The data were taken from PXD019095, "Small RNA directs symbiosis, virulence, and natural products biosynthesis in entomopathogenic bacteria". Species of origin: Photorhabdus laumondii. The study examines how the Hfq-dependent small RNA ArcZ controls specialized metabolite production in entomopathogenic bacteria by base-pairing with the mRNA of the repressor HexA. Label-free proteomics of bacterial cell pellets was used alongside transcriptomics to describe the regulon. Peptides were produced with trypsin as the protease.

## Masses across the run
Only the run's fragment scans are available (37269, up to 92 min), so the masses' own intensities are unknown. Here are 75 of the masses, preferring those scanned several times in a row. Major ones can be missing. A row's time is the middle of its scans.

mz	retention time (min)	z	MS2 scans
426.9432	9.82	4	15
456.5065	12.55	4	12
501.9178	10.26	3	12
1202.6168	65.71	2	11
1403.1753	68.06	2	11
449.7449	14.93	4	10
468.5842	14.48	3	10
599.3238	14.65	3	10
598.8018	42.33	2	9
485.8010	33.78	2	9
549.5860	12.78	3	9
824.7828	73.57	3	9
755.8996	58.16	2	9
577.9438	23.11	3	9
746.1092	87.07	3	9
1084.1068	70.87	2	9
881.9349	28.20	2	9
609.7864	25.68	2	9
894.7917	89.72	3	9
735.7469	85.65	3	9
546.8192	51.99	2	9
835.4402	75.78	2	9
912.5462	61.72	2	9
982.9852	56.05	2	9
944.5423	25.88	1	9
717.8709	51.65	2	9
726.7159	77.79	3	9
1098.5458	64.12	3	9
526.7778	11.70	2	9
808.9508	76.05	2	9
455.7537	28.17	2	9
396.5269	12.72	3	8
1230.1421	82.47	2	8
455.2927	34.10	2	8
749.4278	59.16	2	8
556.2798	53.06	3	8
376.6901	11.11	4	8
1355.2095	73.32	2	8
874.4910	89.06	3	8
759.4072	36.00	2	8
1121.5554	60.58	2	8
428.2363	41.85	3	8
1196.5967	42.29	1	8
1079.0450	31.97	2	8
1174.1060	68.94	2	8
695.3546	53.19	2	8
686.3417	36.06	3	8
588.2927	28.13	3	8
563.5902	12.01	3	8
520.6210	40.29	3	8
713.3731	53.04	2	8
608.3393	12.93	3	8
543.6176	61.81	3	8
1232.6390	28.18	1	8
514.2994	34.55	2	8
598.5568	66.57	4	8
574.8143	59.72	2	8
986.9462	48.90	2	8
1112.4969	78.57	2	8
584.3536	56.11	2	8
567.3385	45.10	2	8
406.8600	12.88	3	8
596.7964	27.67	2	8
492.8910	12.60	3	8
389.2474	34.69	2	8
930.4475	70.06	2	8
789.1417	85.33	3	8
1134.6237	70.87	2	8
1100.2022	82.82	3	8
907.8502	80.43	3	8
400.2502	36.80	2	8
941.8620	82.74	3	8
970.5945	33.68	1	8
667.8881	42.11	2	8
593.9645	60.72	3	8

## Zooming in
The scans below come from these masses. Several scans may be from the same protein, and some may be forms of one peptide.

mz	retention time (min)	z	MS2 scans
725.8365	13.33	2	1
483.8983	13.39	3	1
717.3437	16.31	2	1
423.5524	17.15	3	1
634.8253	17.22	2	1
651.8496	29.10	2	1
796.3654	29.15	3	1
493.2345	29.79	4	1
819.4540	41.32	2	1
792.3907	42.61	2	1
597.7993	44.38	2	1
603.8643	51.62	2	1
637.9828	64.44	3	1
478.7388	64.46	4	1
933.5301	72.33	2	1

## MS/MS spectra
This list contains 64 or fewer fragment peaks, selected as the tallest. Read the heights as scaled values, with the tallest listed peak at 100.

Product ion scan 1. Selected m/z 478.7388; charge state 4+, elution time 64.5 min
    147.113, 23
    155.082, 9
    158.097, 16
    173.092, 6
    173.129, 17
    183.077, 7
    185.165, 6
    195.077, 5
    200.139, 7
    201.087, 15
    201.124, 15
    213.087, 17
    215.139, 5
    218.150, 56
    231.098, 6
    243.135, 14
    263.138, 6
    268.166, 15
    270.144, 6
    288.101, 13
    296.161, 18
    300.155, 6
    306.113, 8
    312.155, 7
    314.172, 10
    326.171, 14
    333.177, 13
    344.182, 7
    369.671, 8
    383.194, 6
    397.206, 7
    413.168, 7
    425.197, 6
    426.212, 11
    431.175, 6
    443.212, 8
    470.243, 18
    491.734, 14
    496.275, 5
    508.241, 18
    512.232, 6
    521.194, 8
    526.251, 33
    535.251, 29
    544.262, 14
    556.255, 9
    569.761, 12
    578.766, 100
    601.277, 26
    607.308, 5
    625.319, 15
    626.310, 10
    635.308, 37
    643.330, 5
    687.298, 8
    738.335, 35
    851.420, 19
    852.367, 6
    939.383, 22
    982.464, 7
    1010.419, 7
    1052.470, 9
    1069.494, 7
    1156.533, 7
Labelled peaks: y1 = 147.113 | a2 = 173.092 | b2-H2O = 183.077 | y2-H2O = 200.139 | b2 = 201.087 | y2-NH3 = 201.124 | int. ET-H2O = 213.087 | int. IE-CO = 215.139 | y2 = 218.150 | int. ET = 231.098 | int. IE = 243.135 | int. SSM-H2O = 288.101 | b3-H2O = 296.161 | int. SSM = 306.113 | b3 = 314.172 | int. IET-H2O = 326.171 | y3 = 333.177 | int. IET = 344.182 | y6++ = 369.671 | y7++ = 426.212 | b4 = 443.212 | y8++ = 491.734 | int. HMHD = 521.194 | b5-H2O = 526.251 | y9++ = 535.251 | b5 = 544.262 | y10-H2O++ = 569.761 | y10++ = 578.766 | y5 = 601.277 | b6-H2O = 625.319 | y11++ = 635.308 | b6 = 643.330 | y6 = 738.335 | y7 = 851.420 | y8 = 982.464 | y9-NH3 = 1052.470 | y9 = 1069.494 | y10 = 1156.533
Candidates:
* EAIETVISSMLHMHDAK (99%)

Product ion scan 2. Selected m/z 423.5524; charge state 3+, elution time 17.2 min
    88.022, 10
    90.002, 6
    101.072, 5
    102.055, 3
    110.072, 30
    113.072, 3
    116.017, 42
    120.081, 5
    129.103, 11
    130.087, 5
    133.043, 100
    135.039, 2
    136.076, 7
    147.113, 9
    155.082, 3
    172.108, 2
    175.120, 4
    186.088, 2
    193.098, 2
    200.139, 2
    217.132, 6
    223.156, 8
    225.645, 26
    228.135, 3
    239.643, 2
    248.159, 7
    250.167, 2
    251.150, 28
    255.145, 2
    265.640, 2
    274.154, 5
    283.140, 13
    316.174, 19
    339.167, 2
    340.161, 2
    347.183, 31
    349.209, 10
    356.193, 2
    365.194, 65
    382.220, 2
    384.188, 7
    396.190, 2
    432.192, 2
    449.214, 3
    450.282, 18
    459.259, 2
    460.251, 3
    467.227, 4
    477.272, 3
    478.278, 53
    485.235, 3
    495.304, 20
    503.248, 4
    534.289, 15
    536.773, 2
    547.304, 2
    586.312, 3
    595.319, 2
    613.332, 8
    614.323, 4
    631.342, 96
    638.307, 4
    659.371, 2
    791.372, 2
Labelled peaks: Q immonium = 101.072 | H immonium = 110.072 | y1-H2O = 129.103 | y1-NH3 = 130.087 | C(cam) immonium = 133.043 | y1 = 147.113 | int. PG = 155.082 | int. GQ = 186.088 | int. LN-CO = 200.139 | a2 = 223.156 | int. LN = 228.135 | b4++ = 239.643 | y2 = 248.159 | b2 = 251.150 | int. PGQ = 283.140 | y6++ = 316.174 | b3-H2O = 347.183 | y3 = 349.209 | b3 = 365.194 | int. PGQT = 384.188 | y7++ = 396.190 | a4 = 450.282 | y4-H2O = 459.259 | y4 = 477.272 | b4 = 478.278 | int. PGQTT = 485.235 | y5 = 534.289 | y6-H2O = 613.332 | y6 = 631.342 | b5 = 638.307 | y7 = 791.372
Candidates:
* HLNIC[+57.0215]PGQTTK (99%)

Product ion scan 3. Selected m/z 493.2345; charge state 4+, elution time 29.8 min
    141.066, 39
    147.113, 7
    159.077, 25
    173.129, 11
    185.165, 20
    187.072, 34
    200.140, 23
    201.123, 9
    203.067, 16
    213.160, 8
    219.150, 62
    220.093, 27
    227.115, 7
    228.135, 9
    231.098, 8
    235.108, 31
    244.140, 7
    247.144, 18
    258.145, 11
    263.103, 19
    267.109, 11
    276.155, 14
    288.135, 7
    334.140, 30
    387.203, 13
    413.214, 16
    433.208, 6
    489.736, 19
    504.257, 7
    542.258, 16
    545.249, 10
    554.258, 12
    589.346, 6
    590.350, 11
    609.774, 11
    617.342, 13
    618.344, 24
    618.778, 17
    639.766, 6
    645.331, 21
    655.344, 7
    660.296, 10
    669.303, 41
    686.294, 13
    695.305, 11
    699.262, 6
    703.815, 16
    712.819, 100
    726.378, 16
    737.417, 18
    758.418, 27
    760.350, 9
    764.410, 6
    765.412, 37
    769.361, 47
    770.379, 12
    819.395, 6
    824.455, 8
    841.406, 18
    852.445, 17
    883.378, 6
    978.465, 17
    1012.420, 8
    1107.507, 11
Labelled peaks: y1 = 147.113 | a2 = 159.077 | int. LS-CO = 173.129 | int. VL-CO = 185.165 | b2 = 187.072 | int. LS = 201.123 | int. VL = 213.160 | int. FV-CO = 219.150 | int. TE = 231.098 | int. DF-CO = 235.108 | int. FV = 247.144 | y2-H2O = 258.145 | int. DF = 263.103 | int. EH = 267.109 | y2 = 276.155 | b3 = 334.140 | y3 = 413.214 | b4 = 433.208 | y8++ = 489.736 | y4 = 542.258 | y9-H2O++ = 545.249 | y9++ = 554.258 | y10-H2O++ = 609.774 | y10++ = 618.778 | y5 = 655.344 | y11-H2O++ = 660.296 | y11++ = 669.303 | y12-H2O++ = 703.815 | y12++ = 712.819 | y6 = 726.378 | y13-H2O++ = 760.350 | y13++ = 769.361 | y7 = 841.406 | y8 = 978.465 | y9 = 1107.507
Candidates:
* ADFVLSTEEHDAIEHEK (99%)

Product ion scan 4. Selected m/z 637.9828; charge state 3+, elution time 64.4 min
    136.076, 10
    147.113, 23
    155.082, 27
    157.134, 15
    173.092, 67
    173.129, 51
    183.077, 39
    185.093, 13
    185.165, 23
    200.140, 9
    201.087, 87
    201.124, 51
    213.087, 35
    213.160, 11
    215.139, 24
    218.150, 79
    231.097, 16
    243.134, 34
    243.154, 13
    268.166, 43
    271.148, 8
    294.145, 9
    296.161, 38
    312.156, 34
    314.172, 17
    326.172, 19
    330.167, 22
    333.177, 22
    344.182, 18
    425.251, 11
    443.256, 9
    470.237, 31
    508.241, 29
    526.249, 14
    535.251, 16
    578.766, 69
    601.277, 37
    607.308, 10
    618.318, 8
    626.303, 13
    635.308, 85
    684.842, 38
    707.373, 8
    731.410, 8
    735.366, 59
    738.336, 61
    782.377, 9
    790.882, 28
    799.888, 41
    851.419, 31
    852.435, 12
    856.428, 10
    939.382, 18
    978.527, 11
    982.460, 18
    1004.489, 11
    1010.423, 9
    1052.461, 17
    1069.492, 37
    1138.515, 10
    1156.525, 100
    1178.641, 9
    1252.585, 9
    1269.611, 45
Same neutral mass as scan 1, in a different charge state and at about the same time. Shared peaks include that scan's y6, y7, y8, y9, y9++, y10, y10++ and y11++.
Labelled peaks: y1 = 147.113 | a2 = 173.092 | b2-H2O = 183.077 | int. VI-CO = 185.165 | y2-H2O = 200.140 | b2 = 201.087 | y2-NH3 = 201.124 | int. ET-H2O = 213.087 | int. VI = 213.160 | int. IE-CO = 215.139 | y2 = 218.150 | int. ET = 231.097 | int. IE = 243.134 | b3-H2O = 296.161 | int. ETV-H2O = 312.156 | b3 = 314.172 | int. IET-H2O = 326.172 | int. ETV = 330.167 | y3 = 333.177 | int. IET = 344.182 | int. IETV = 443.256 | y4 = 470.237 | b5-H2O = 526.249 | y9++ = 535.251 | y10++ = 578.766 | y5 = 601.277 | y11-H2O++ = 626.303 | y11++ = 635.308 | y12++ = 684.842 | y13++ = 735.366 | y6 = 738.336 | y14-H2O++ = 790.882 | y14++ = 799.888 | y7 = 851.419 | y7 13C = 852.435 | y15++ = 856.428 | y8 = 982.460 | y9-NH3 = 1052.461 | y9 = 1069.492 | y10-H2O = 1138.515 | y10 = 1156.525 | y11-NH3 = 1252.585 | y11 = 1269.611
Candidates:
* EAIETVISSMLHMHDAK (99%)

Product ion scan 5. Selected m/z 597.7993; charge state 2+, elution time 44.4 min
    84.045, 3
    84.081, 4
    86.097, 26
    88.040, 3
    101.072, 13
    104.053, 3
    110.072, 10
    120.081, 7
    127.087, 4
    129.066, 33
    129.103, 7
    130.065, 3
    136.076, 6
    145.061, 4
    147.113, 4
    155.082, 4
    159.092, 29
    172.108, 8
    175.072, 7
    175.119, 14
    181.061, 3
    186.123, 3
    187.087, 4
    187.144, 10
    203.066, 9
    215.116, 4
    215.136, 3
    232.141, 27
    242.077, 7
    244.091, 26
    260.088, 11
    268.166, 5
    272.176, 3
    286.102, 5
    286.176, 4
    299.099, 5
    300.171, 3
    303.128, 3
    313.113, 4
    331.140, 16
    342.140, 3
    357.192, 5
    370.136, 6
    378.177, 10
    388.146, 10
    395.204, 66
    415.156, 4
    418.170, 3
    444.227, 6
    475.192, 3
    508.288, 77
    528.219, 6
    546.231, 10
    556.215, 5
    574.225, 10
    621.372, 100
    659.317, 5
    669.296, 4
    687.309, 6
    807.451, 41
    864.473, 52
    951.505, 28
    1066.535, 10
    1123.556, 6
Labelled peaks: L/I immonium = 86.097 | D immonium = 88.040 | a2 = 101.072 | b2 = 129.066 | Y immonium = 136.076 | int. SG = 145.061 | W immonium = 159.092 | int. DS-CO = 175.072 | y1 = 175.119 | int. DS = 203.066 | y2-NH3 = 215.116 | y2 = 232.141 | int. GDS-H2O = 242.077 | b3 = 244.091 | int. GDS = 260.088 | int. WL-CO = 272.176 | int. WL = 300.171 | b4-H2O = 313.113 | int. SGW = 331.140 | int. GWL = 357.192 | b5-H2O = 370.136 | y3-NH3 = 378.177 | b5 = 388.146 | y3 = 395.204 | int. SGWL = 444.227 | y4 = 508.288 | a6 = 546.231 | b6-H2O = 556.215 | b6 = 574.225 | y5 = 621.372 | a7 = 659.317 | b7-H2O = 669.296 | b7 = 687.309 | y6 = 807.451 | y7 = 864.473 | y8 = 951.505 | y9 = 1066.535 | y10 = 1123.556
Candidates:
* AGDSGWLIYGR (99%)

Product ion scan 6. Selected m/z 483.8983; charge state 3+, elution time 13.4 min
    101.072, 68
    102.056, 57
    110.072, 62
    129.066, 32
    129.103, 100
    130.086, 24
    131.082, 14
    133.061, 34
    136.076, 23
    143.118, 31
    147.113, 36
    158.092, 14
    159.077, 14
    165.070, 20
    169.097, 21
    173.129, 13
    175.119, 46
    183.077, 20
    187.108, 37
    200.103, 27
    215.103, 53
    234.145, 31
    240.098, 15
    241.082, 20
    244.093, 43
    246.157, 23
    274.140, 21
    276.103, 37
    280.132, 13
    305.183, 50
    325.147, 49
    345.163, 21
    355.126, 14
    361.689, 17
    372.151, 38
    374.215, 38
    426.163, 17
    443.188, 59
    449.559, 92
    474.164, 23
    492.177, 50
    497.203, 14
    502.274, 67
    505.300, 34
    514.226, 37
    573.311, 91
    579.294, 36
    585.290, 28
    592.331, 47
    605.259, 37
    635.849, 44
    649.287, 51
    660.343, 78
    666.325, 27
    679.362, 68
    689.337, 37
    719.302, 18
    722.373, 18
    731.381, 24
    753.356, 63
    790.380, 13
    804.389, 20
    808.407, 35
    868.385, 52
Labelled peaks: Q immonium = 101.072 | E immonium = 102.056 | y1-NH3 = 158.092 | y1 = 175.119 | y2 = 246.157 | b2 = 276.103 | y3 = 374.215 | b4-H2O = 474.164 | b4 = 492.177 | y4 = 502.274 | y5 = 573.311 | b5 = 605.259 | y6 = 660.343 | b6 = 719.302 | y7 = 731.381
Candidates:
* M[+15.9949]QSEINASAQQAR (99%)
Probable second peptide in the scan: DQQAAQESSSLASK/3 at m/z 483.90, with y1 = 147.113 | y2 = 234.145 | b2 = 244.093 | y3 = 305.183 | b3 = 372.151 | b4 = 443.188 | y5 = 505.300 | b5 = 514.226 | y6 = 592.331 | y7 = 679.362 | y8 = 808.407

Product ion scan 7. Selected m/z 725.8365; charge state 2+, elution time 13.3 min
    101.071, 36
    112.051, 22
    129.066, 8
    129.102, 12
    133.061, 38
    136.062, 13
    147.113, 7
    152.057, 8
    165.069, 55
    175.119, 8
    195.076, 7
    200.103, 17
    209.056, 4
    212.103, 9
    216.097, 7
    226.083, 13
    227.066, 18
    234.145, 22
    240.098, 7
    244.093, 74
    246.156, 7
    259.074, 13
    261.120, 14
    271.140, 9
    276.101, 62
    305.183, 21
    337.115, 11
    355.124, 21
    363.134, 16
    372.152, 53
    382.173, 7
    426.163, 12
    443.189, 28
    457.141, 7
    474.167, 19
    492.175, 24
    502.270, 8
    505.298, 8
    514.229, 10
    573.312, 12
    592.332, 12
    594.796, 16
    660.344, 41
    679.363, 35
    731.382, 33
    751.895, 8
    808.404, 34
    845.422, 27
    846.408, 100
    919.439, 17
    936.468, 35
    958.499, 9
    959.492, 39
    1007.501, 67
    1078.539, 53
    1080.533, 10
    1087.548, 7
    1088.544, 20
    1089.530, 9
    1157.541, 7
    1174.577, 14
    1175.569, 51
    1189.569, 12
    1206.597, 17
Relative to scan 6, the neutral mass is about 0.99 Da heavier. Shared peaks include that scan's b2, b4, y1, y2, y4, y5, y6 and y7.
Labelled peaks: Q immonium = 101.071 | y1 = 175.119 | b2-CH4SO = 212.103 | y2 = 246.156 | b2-NH3 = 259.074 | b2 = 276.101 | b3 = 363.134 | b4-H2O = 474.167 | b4 = 492.175 | y4 = 502.270 | y5 = 573.312 | y6 = 660.344 | y7 = 731.382 | y8 = 846.408 | y9 = 959.492 | y10 = 1088.544 | y10 13C = 1089.530 | y11 = 1175.569
Candidates:
* M[+15.9949]QSEIN[+0.9840]ASAQQAR (90%)

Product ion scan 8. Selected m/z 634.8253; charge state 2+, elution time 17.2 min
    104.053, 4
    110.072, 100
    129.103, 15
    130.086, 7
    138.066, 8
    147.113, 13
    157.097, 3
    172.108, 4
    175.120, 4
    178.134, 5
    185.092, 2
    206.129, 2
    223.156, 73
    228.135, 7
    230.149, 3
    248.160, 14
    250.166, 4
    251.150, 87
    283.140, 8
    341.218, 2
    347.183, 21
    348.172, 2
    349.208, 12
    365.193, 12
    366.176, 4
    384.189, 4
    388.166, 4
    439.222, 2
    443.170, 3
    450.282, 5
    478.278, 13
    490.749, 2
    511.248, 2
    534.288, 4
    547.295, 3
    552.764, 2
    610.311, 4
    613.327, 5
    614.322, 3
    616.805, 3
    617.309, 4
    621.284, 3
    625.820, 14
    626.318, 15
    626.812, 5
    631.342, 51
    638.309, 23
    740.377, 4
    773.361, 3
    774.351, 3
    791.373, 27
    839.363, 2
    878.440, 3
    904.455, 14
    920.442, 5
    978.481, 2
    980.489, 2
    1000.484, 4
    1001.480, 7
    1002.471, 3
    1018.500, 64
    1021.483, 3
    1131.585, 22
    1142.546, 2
Same neutral mass as scan 2, at another charge and at about the same time. Recurring here: that scan's b4, b5, y1, y2, y3, y5, y6 and y7.
Labelled peaks: H immonium = 110.072 | y1-H2O = 129.103 | y1-NH3 = 130.086 | y1 = 147.113 | a2 = 223.156 | int. LN = 228.135 | y2-H2O = 230.149 | y2 = 248.160 | b2 = 251.150 | int. PGQ = 283.140 | int. LNI = 341.218 | b3-H2O = 347.183 | y3 = 349.208 | b3 = 365.193 | int. PGQT = 384.189 | int. NIC[+57.0215] = 388.166 | int. C[+57.0215]PGQ = 443.170 | a4 = 450.282 | b4 = 478.278 | b9++ = 511.248 | y5 = 534.288 | b10-H2O++ = 552.764 | a5 = 610.311 | y6-H2O = 613.327 | y6-H2O 13C = 614.322 | b5-NH3 = 621.284 | parent-H2O++ = 625.820 | parent-H2O++ 13C = 626.318 | parent-H2O++ 13C2 = 626.812 | y6 = 631.342 | b5 = 638.309 | y7-H2O = 773.361 | y7-H2O 13C = 774.351 | y7 = 791.373 | y8 = 904.455 | b8 = 920.442 | y9-H2O = 1000.484 | y9-NH3 = 1001.480 | y9-NH3 13C = 1002.471 | y9 = 1018.500 | b9 = 1021.483 | y10 = 1131.585
Candidates:
* HLNIC[+57.0215]PGQTTK (99%)

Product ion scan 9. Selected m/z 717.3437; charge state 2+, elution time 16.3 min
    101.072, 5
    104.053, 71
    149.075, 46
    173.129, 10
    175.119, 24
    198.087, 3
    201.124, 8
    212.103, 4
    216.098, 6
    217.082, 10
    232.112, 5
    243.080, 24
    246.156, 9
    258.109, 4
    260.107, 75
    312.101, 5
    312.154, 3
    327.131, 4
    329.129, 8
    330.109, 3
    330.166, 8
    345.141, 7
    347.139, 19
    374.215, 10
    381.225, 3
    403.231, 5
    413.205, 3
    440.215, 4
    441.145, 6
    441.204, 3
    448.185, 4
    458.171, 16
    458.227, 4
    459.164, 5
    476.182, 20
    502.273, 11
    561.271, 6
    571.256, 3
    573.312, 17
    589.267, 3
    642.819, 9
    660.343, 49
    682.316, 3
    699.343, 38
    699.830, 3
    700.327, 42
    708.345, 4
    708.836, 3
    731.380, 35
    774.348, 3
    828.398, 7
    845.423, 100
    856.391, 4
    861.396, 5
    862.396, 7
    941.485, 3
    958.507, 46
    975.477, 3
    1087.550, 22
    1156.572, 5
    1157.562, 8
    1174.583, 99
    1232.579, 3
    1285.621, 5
Relative to scan 6, the neutral mass is about 16.00 Da lighter. Shared peaks include that scan's y1, y2, y3, y4, y5, y6 and y7. Shifted by that mass: that scan's b2 to 260.107, b4 to 476.182, b5 to 589.267.
Labelled peaks: Q immonium = 101.072 | M immonium = 104.053 | y1 = 175.119 | int. QS-H2O = 198.087 | int. QS = 216.098 | int. SE = 217.082 | a2 = 232.112 | b2-NH3 = 243.080 | y2 = 246.156 | b2 = 260.107 | int. SEI-H2O = 312.154 | int. QSE-H2O = 327.131 | b3-H2O = 329.129 | b3-NH3 = 330.109 | int. SEI = 330.166 | int. QSE = 345.141 | b3 = 347.139 | y3 = 374.215 | a4 = 448.185 | b4-H2O = 458.171 | int. QSEI = 458.227 | b4 = 476.182 | y4 = 502.273 | a5 = 561.271 | b5-H2O = 571.256 | y5 = 573.312 | b5 = 589.267 | y12-H2O++ = 642.819 | y6 = 660.343 | parent-H2O++ = 708.345 | parent-NH3++ = 708.836 | y7 = 731.380 | b7 = 774.348 | y8-NH3 = 828.398 | y8 = 845.423 | y9-NH3 = 941.485 | y9 = 958.507 | y10 = 1087.550 | y11-H2O = 1156.572 | y11-NH3 = 1157.562 | y11 = 1174.583 | y12-NH3 = 1285.621
Candidates:
* MQSEINASAQQAR (99%)

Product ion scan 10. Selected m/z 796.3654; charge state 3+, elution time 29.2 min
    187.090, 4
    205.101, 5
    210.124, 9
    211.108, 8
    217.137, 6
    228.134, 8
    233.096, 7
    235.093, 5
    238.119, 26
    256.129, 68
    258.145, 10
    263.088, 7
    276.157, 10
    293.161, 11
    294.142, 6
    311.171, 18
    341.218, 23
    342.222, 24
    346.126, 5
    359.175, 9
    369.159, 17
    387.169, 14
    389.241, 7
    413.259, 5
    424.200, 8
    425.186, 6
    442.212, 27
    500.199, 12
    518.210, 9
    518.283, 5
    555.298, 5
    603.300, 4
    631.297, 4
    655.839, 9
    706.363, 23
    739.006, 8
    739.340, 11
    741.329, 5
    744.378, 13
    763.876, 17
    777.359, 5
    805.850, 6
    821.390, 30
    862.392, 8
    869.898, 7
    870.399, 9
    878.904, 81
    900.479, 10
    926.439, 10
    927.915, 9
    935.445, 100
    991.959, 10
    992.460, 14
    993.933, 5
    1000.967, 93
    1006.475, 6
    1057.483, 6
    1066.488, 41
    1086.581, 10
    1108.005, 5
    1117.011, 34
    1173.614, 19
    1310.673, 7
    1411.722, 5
Labelled peaks: int. TM-CO = 205.101 | a3 = 228.134 | int. TM = 233.096 | int. MM-CO = 235.093 | b3-H2O = 238.119 | b3 = 256.129 | y2-H2O = 258.145 | int. MM = 263.088 | y2 = 276.157 | a4 = 359.175 | b4-H2O = 369.159 | b4 = 387.169 | y3 = 389.241 | b5-H2O = 500.199 | b5 = 518.210 | y4 = 518.283 | a6 = 603.300 | b6 = 631.297 | y11++ = 655.839 | y12++ = 706.363 | y6 = 744.378 | y13++ = 763.876 | y20+++ = 777.359 | y14++ = 821.390 | y15-H2O++ = 869.898 | y15-NH3++ = 870.399 | y15++ = 878.904 | y7 = 900.479 | y17-H2O++ = 991.959 | y17-NH3++ = 992.460 | y17++ = 1000.967 | y18-H2O++ = 1057.483 | y18++ = 1066.488 | y9 = 1086.581 | y19-H2O++ = 1108.005 | y19++ = 1117.011 | y10 = 1173.614 | y11 = 1310.673 | y12 = 1411.722
Candidates:
* GPTMMIDDDTHSSVRPEEIEK (99%)

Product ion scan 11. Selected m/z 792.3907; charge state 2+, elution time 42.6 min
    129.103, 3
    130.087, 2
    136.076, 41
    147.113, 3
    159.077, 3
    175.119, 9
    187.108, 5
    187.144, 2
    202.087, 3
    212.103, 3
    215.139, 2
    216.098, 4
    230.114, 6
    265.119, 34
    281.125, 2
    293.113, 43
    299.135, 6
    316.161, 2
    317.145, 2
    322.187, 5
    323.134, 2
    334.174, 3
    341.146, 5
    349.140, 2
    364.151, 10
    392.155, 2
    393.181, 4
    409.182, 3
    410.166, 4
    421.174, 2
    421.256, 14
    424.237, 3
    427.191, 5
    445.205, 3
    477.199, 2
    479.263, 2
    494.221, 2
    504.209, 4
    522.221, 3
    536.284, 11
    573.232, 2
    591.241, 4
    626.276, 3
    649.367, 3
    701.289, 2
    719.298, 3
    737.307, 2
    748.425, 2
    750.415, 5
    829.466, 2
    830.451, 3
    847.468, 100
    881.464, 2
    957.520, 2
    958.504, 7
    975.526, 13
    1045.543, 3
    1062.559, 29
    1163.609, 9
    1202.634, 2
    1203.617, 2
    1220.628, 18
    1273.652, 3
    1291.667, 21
Labelled peaks: Y immonium = 136.076 | int. GT = 159.077 | y1 = 175.119 | int. TI-CO = 187.144 | int. AGT-H2O = 212.103 | int. TI = 215.139 | int. SQ = 216.098 | int. AGT = 230.114 | a2 = 265.119 | b2 = 293.113 | int. TSQ-H2O = 299.135 | int. TSQ = 317.145 | y2 = 322.187 | b3 = 364.151 | a4 = 393.181 | b4 = 421.174 | y3 = 421.256 | y7++ = 424.237 | y8-H2O++ = 479.263 | a5 = 494.221 | b5-H2O = 504.209 | b5 = 522.221 | y4 = 536.284 | b6-H2O = 591.241 | y5 = 649.367 | b7-H2O = 719.298 | b7 = 737.307 | y6 = 750.415 | y7 = 847.468 | y8-H2O = 957.520 | y8-NH3 = 958.504 | y8 = 975.526 | y9 = 1062.559 | y10 = 1163.609 | y11 = 1220.628 | y12-H2O = 1273.652 | y12 = 1291.667
Candidates:
* YEAGTSQPTIDVFR (99%)

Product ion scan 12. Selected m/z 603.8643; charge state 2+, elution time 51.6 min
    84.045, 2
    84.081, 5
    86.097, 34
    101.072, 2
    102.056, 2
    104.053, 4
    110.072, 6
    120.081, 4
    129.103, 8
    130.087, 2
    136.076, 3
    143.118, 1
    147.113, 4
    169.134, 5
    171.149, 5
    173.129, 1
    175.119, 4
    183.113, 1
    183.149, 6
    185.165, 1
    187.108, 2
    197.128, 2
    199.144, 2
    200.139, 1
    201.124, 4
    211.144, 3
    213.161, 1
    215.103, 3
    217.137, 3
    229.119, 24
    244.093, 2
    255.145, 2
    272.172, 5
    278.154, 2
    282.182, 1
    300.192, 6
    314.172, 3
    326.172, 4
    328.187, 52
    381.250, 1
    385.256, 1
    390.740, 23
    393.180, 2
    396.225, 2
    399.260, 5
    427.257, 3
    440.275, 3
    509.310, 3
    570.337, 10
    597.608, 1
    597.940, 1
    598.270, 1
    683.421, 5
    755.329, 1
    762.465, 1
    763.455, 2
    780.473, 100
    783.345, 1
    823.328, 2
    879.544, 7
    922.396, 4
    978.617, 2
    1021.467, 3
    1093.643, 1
Labelled peaks: Q-NH3 immonium = 84.045 | L/I immonium = 86.097 | Q immonium = 101.072 | int. VP-CO = 169.134 | int. VV-CO = 171.149 | y1 = 175.119 | int. PL-CO = 183.149 | int. DV-CO = 187.108 | int. VP = 197.128 | int. VV = 199.144 | a2 = 201.124 | int. PL = 211.144 | int. DV = 215.103 | b2 = 229.119 | y2-NH3 = 255.145 | y2 = 272.172 | a3 = 300.192 | int. DVV = 314.172 | b3 = 328.187 | y3 = 385.256 | y7++ = 390.740 | int. PLGQ = 396.225 | a4 = 399.260 | b4 = 427.257 | y8++ = 440.275 | int. PLGQI = 509.310 | y5 = 570.337 | y6 = 683.421 | y7 = 780.473 | y8 = 879.544 | y9 = 978.617 | y10 = 1093.643
Candidates:
* LDVVPLGQIPR (99%)

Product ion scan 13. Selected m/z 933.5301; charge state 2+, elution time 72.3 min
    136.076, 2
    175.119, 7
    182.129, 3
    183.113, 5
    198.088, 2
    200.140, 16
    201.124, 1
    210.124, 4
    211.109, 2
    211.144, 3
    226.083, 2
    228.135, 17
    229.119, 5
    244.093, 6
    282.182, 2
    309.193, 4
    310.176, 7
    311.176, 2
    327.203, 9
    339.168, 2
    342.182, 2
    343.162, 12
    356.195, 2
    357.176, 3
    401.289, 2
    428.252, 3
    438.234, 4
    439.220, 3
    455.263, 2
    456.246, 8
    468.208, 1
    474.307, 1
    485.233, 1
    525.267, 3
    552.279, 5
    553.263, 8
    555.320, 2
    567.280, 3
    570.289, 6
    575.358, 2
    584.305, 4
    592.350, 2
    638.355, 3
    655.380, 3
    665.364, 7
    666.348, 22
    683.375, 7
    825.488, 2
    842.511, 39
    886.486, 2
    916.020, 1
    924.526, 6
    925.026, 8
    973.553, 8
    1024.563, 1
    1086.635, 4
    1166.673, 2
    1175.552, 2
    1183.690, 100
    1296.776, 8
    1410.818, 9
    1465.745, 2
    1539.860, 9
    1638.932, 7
Labelled peaks: y1 = 175.119 | int. SL-H2O = 183.113 | a2 = 200.140 | int. SL = 201.124 | b2-H2O = 210.124 | b2-NH3 = 211.109 | int. LP = 211.144 | int. EN-H2O = 226.083 | b2 = 228.135 | int. VE = 229.119 | int. EN = 244.093 | b3-H2O = 309.193 | b3-NH3 = 310.176 | b3-NH3 13C = 311.176 | b3 = 327.203 | int. ENL-H2O = 339.168 | int. PLM = 342.182 | int. VEN = 343.162 | int. ENL = 357.176 | a4 = 428.252 | b4-H2O = 438.234 | b4-NH3 = 439.220 | int. LPLM = 455.263 | b4 = 456.246 | y4 = 474.307 | b5-H2O = 552.279 | b5-NH3 = 553.263 | b5 = 570.289 | y5 = 575.358 | y11++ = 592.350 | a6 = 655.380 | b6-H2O = 665.364 | b6-NH3 = 666.348 | b6 = 683.375 | y8-NH3 = 825.488 | y8 = 842.511 | parent-H2O++ = 924.526 | parent-NH3++ = 925.026 | y9 = 973.553 | y10 = 1086.635 | y11-NH3 = 1166.673 | y11 = 1183.690 | y12 = 1296.776 | y13 = 1410.818 | y14 = 1539.860 | y15 = 1638.932
Candidates:
* QVVENLPLMPGLTSLVR (99%)

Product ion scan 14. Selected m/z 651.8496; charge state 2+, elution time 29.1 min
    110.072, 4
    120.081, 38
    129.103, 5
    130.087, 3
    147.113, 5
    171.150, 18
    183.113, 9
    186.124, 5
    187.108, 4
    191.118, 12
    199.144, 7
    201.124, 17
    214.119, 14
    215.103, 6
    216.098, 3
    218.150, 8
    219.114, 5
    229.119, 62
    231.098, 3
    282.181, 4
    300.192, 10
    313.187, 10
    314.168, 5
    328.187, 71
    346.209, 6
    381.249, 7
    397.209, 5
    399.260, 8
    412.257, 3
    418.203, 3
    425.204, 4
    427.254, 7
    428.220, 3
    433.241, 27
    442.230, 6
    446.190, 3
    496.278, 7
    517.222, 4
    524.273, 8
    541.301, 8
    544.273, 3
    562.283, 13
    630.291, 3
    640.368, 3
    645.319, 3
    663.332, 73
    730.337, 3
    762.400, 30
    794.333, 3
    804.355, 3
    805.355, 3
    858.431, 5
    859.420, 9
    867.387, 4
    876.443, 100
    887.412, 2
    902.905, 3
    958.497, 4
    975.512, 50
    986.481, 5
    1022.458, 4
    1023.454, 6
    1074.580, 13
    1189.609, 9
Labelled peaks: y1-H2O = 129.103 | y1-NH3 = 130.087 | y1 = 147.113 | int. VV-CO = 171.150 | int. VN-CO = 186.124 | int. DV-CO = 187.108 | int. VV = 199.144 | a2 = 201.124 | int. VN = 214.119 | int. DV = 215.103 | int. SQ = 216.098 | y2 = 218.150 | b2 = 229.119 | int. TE = 231.098 | a3 = 300.192 | int. VVN = 313.187 | int. DVV = 314.168 | b3 = 328.187 | y3 = 346.209 | a4 = 399.260 | int. VVNV = 412.257 | b4 = 427.254 | int. DVVN = 428.220 | y4 = 433.241 | int. TESQ = 446.190 | b5-NH3 = 524.273 | b5 = 541.301 | y5-H2O = 544.273 | y5 = 562.283 | b6 = 640.368 | y6-H2O = 645.319 | y6 = 663.332 | y7 = 762.400 | y8-H2O = 858.431 | y8-NH3 = 859.420 | y8 = 876.443 | y9 = 975.512 | y10 = 1074.580 | y11 = 1189.609
Candidates:
* LDVVNVTESQAK (99%)
Probable second peptide in the scan: FAGTGEDHIAFSSPDENR/3 at m/z 650.63, with b2 = 219.114 | y3 = 418.203 | y5 = 630.291 | y7 = 804.355 | y9 = 1022.458

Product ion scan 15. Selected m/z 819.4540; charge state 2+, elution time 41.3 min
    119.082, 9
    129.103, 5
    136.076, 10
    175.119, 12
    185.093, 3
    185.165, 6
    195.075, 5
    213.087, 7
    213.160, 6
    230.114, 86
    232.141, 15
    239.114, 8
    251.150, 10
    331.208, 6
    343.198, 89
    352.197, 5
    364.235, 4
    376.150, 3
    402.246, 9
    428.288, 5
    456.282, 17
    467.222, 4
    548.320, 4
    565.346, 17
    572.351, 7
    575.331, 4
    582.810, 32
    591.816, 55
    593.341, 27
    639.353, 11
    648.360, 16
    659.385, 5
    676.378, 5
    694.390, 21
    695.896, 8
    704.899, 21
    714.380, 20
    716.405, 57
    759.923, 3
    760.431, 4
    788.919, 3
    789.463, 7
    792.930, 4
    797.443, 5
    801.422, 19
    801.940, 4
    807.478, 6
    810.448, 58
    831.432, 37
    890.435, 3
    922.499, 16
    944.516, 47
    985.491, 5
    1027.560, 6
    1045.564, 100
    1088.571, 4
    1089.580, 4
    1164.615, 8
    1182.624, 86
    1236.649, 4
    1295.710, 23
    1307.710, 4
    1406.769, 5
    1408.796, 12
Labelled peaks: none made
Candidates: not identified

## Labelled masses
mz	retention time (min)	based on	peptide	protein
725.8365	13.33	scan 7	M[+15.9949]QSEIN[+0.9840]ASAQQAR	nuoE
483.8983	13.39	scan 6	M[+15.9949]QSEINASAQQAR	nuoE
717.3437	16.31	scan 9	MQSEINASAQQAR	nuoE
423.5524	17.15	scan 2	HLNIC[+57.0215]PGQTTK	nuoE
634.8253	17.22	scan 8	HLNIC[+57.0215]PGQTTK	nuoE
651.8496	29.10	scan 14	LDVVNVTESQAK	nuoE
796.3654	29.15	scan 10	GPTMMIDDDTHSSVRPEEIEK	nuoE
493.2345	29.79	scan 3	ADFVLSTEEHDAIEHEK	nuoE
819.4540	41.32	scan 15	no label	-
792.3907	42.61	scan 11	YEAGTSQPTIDVFR	Helix-turn-helix domain-containing protein (A0A6L9JV33)
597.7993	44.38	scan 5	AGDSGWLIYGR	Phosphoserine phosphatase (A0A6L9JSE6)
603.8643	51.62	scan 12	LDVVPLGQIPR	Phosphoserine phosphatase (A0A6L9JSE6)
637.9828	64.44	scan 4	EAIETVISSMLHMHDAK	Helix-turn-helix domain-containing protein (A0A6L9JV33)
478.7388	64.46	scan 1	EAIETVISSMLHMHDAK	Helix-turn-helix domain-containing protein (A0A6L9JV33)
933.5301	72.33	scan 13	QVVENLPLMPGLTSLVR	Phosphoserine phosphatase (A0A6L9JSE6)

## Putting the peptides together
- Scans 1, 4 and 11: 2 peptides of Helix-turn-helix domain-containing protein (GPY51_24170, A0A6L9JV33). These scans cover residues 35-48 and 90-106 of its 112 residues.
- Scans 2, 3, 6, 7, 8, 9, 10 and 14: 5 peptides of NADH-quinone oxidoreductase subunit E (nuoE, A0A6L9JSB1). These scans cover residues 1-42, 128-138 and 156-176 of its 182 residues.
- Scans 5, 12 and 13: 3 peptides of Phosphoserine phosphatase (GPY51_17735, A0A6L9JSE6). These scans cover residues 36-46, 97-107 and 176-192 of its 325 residues.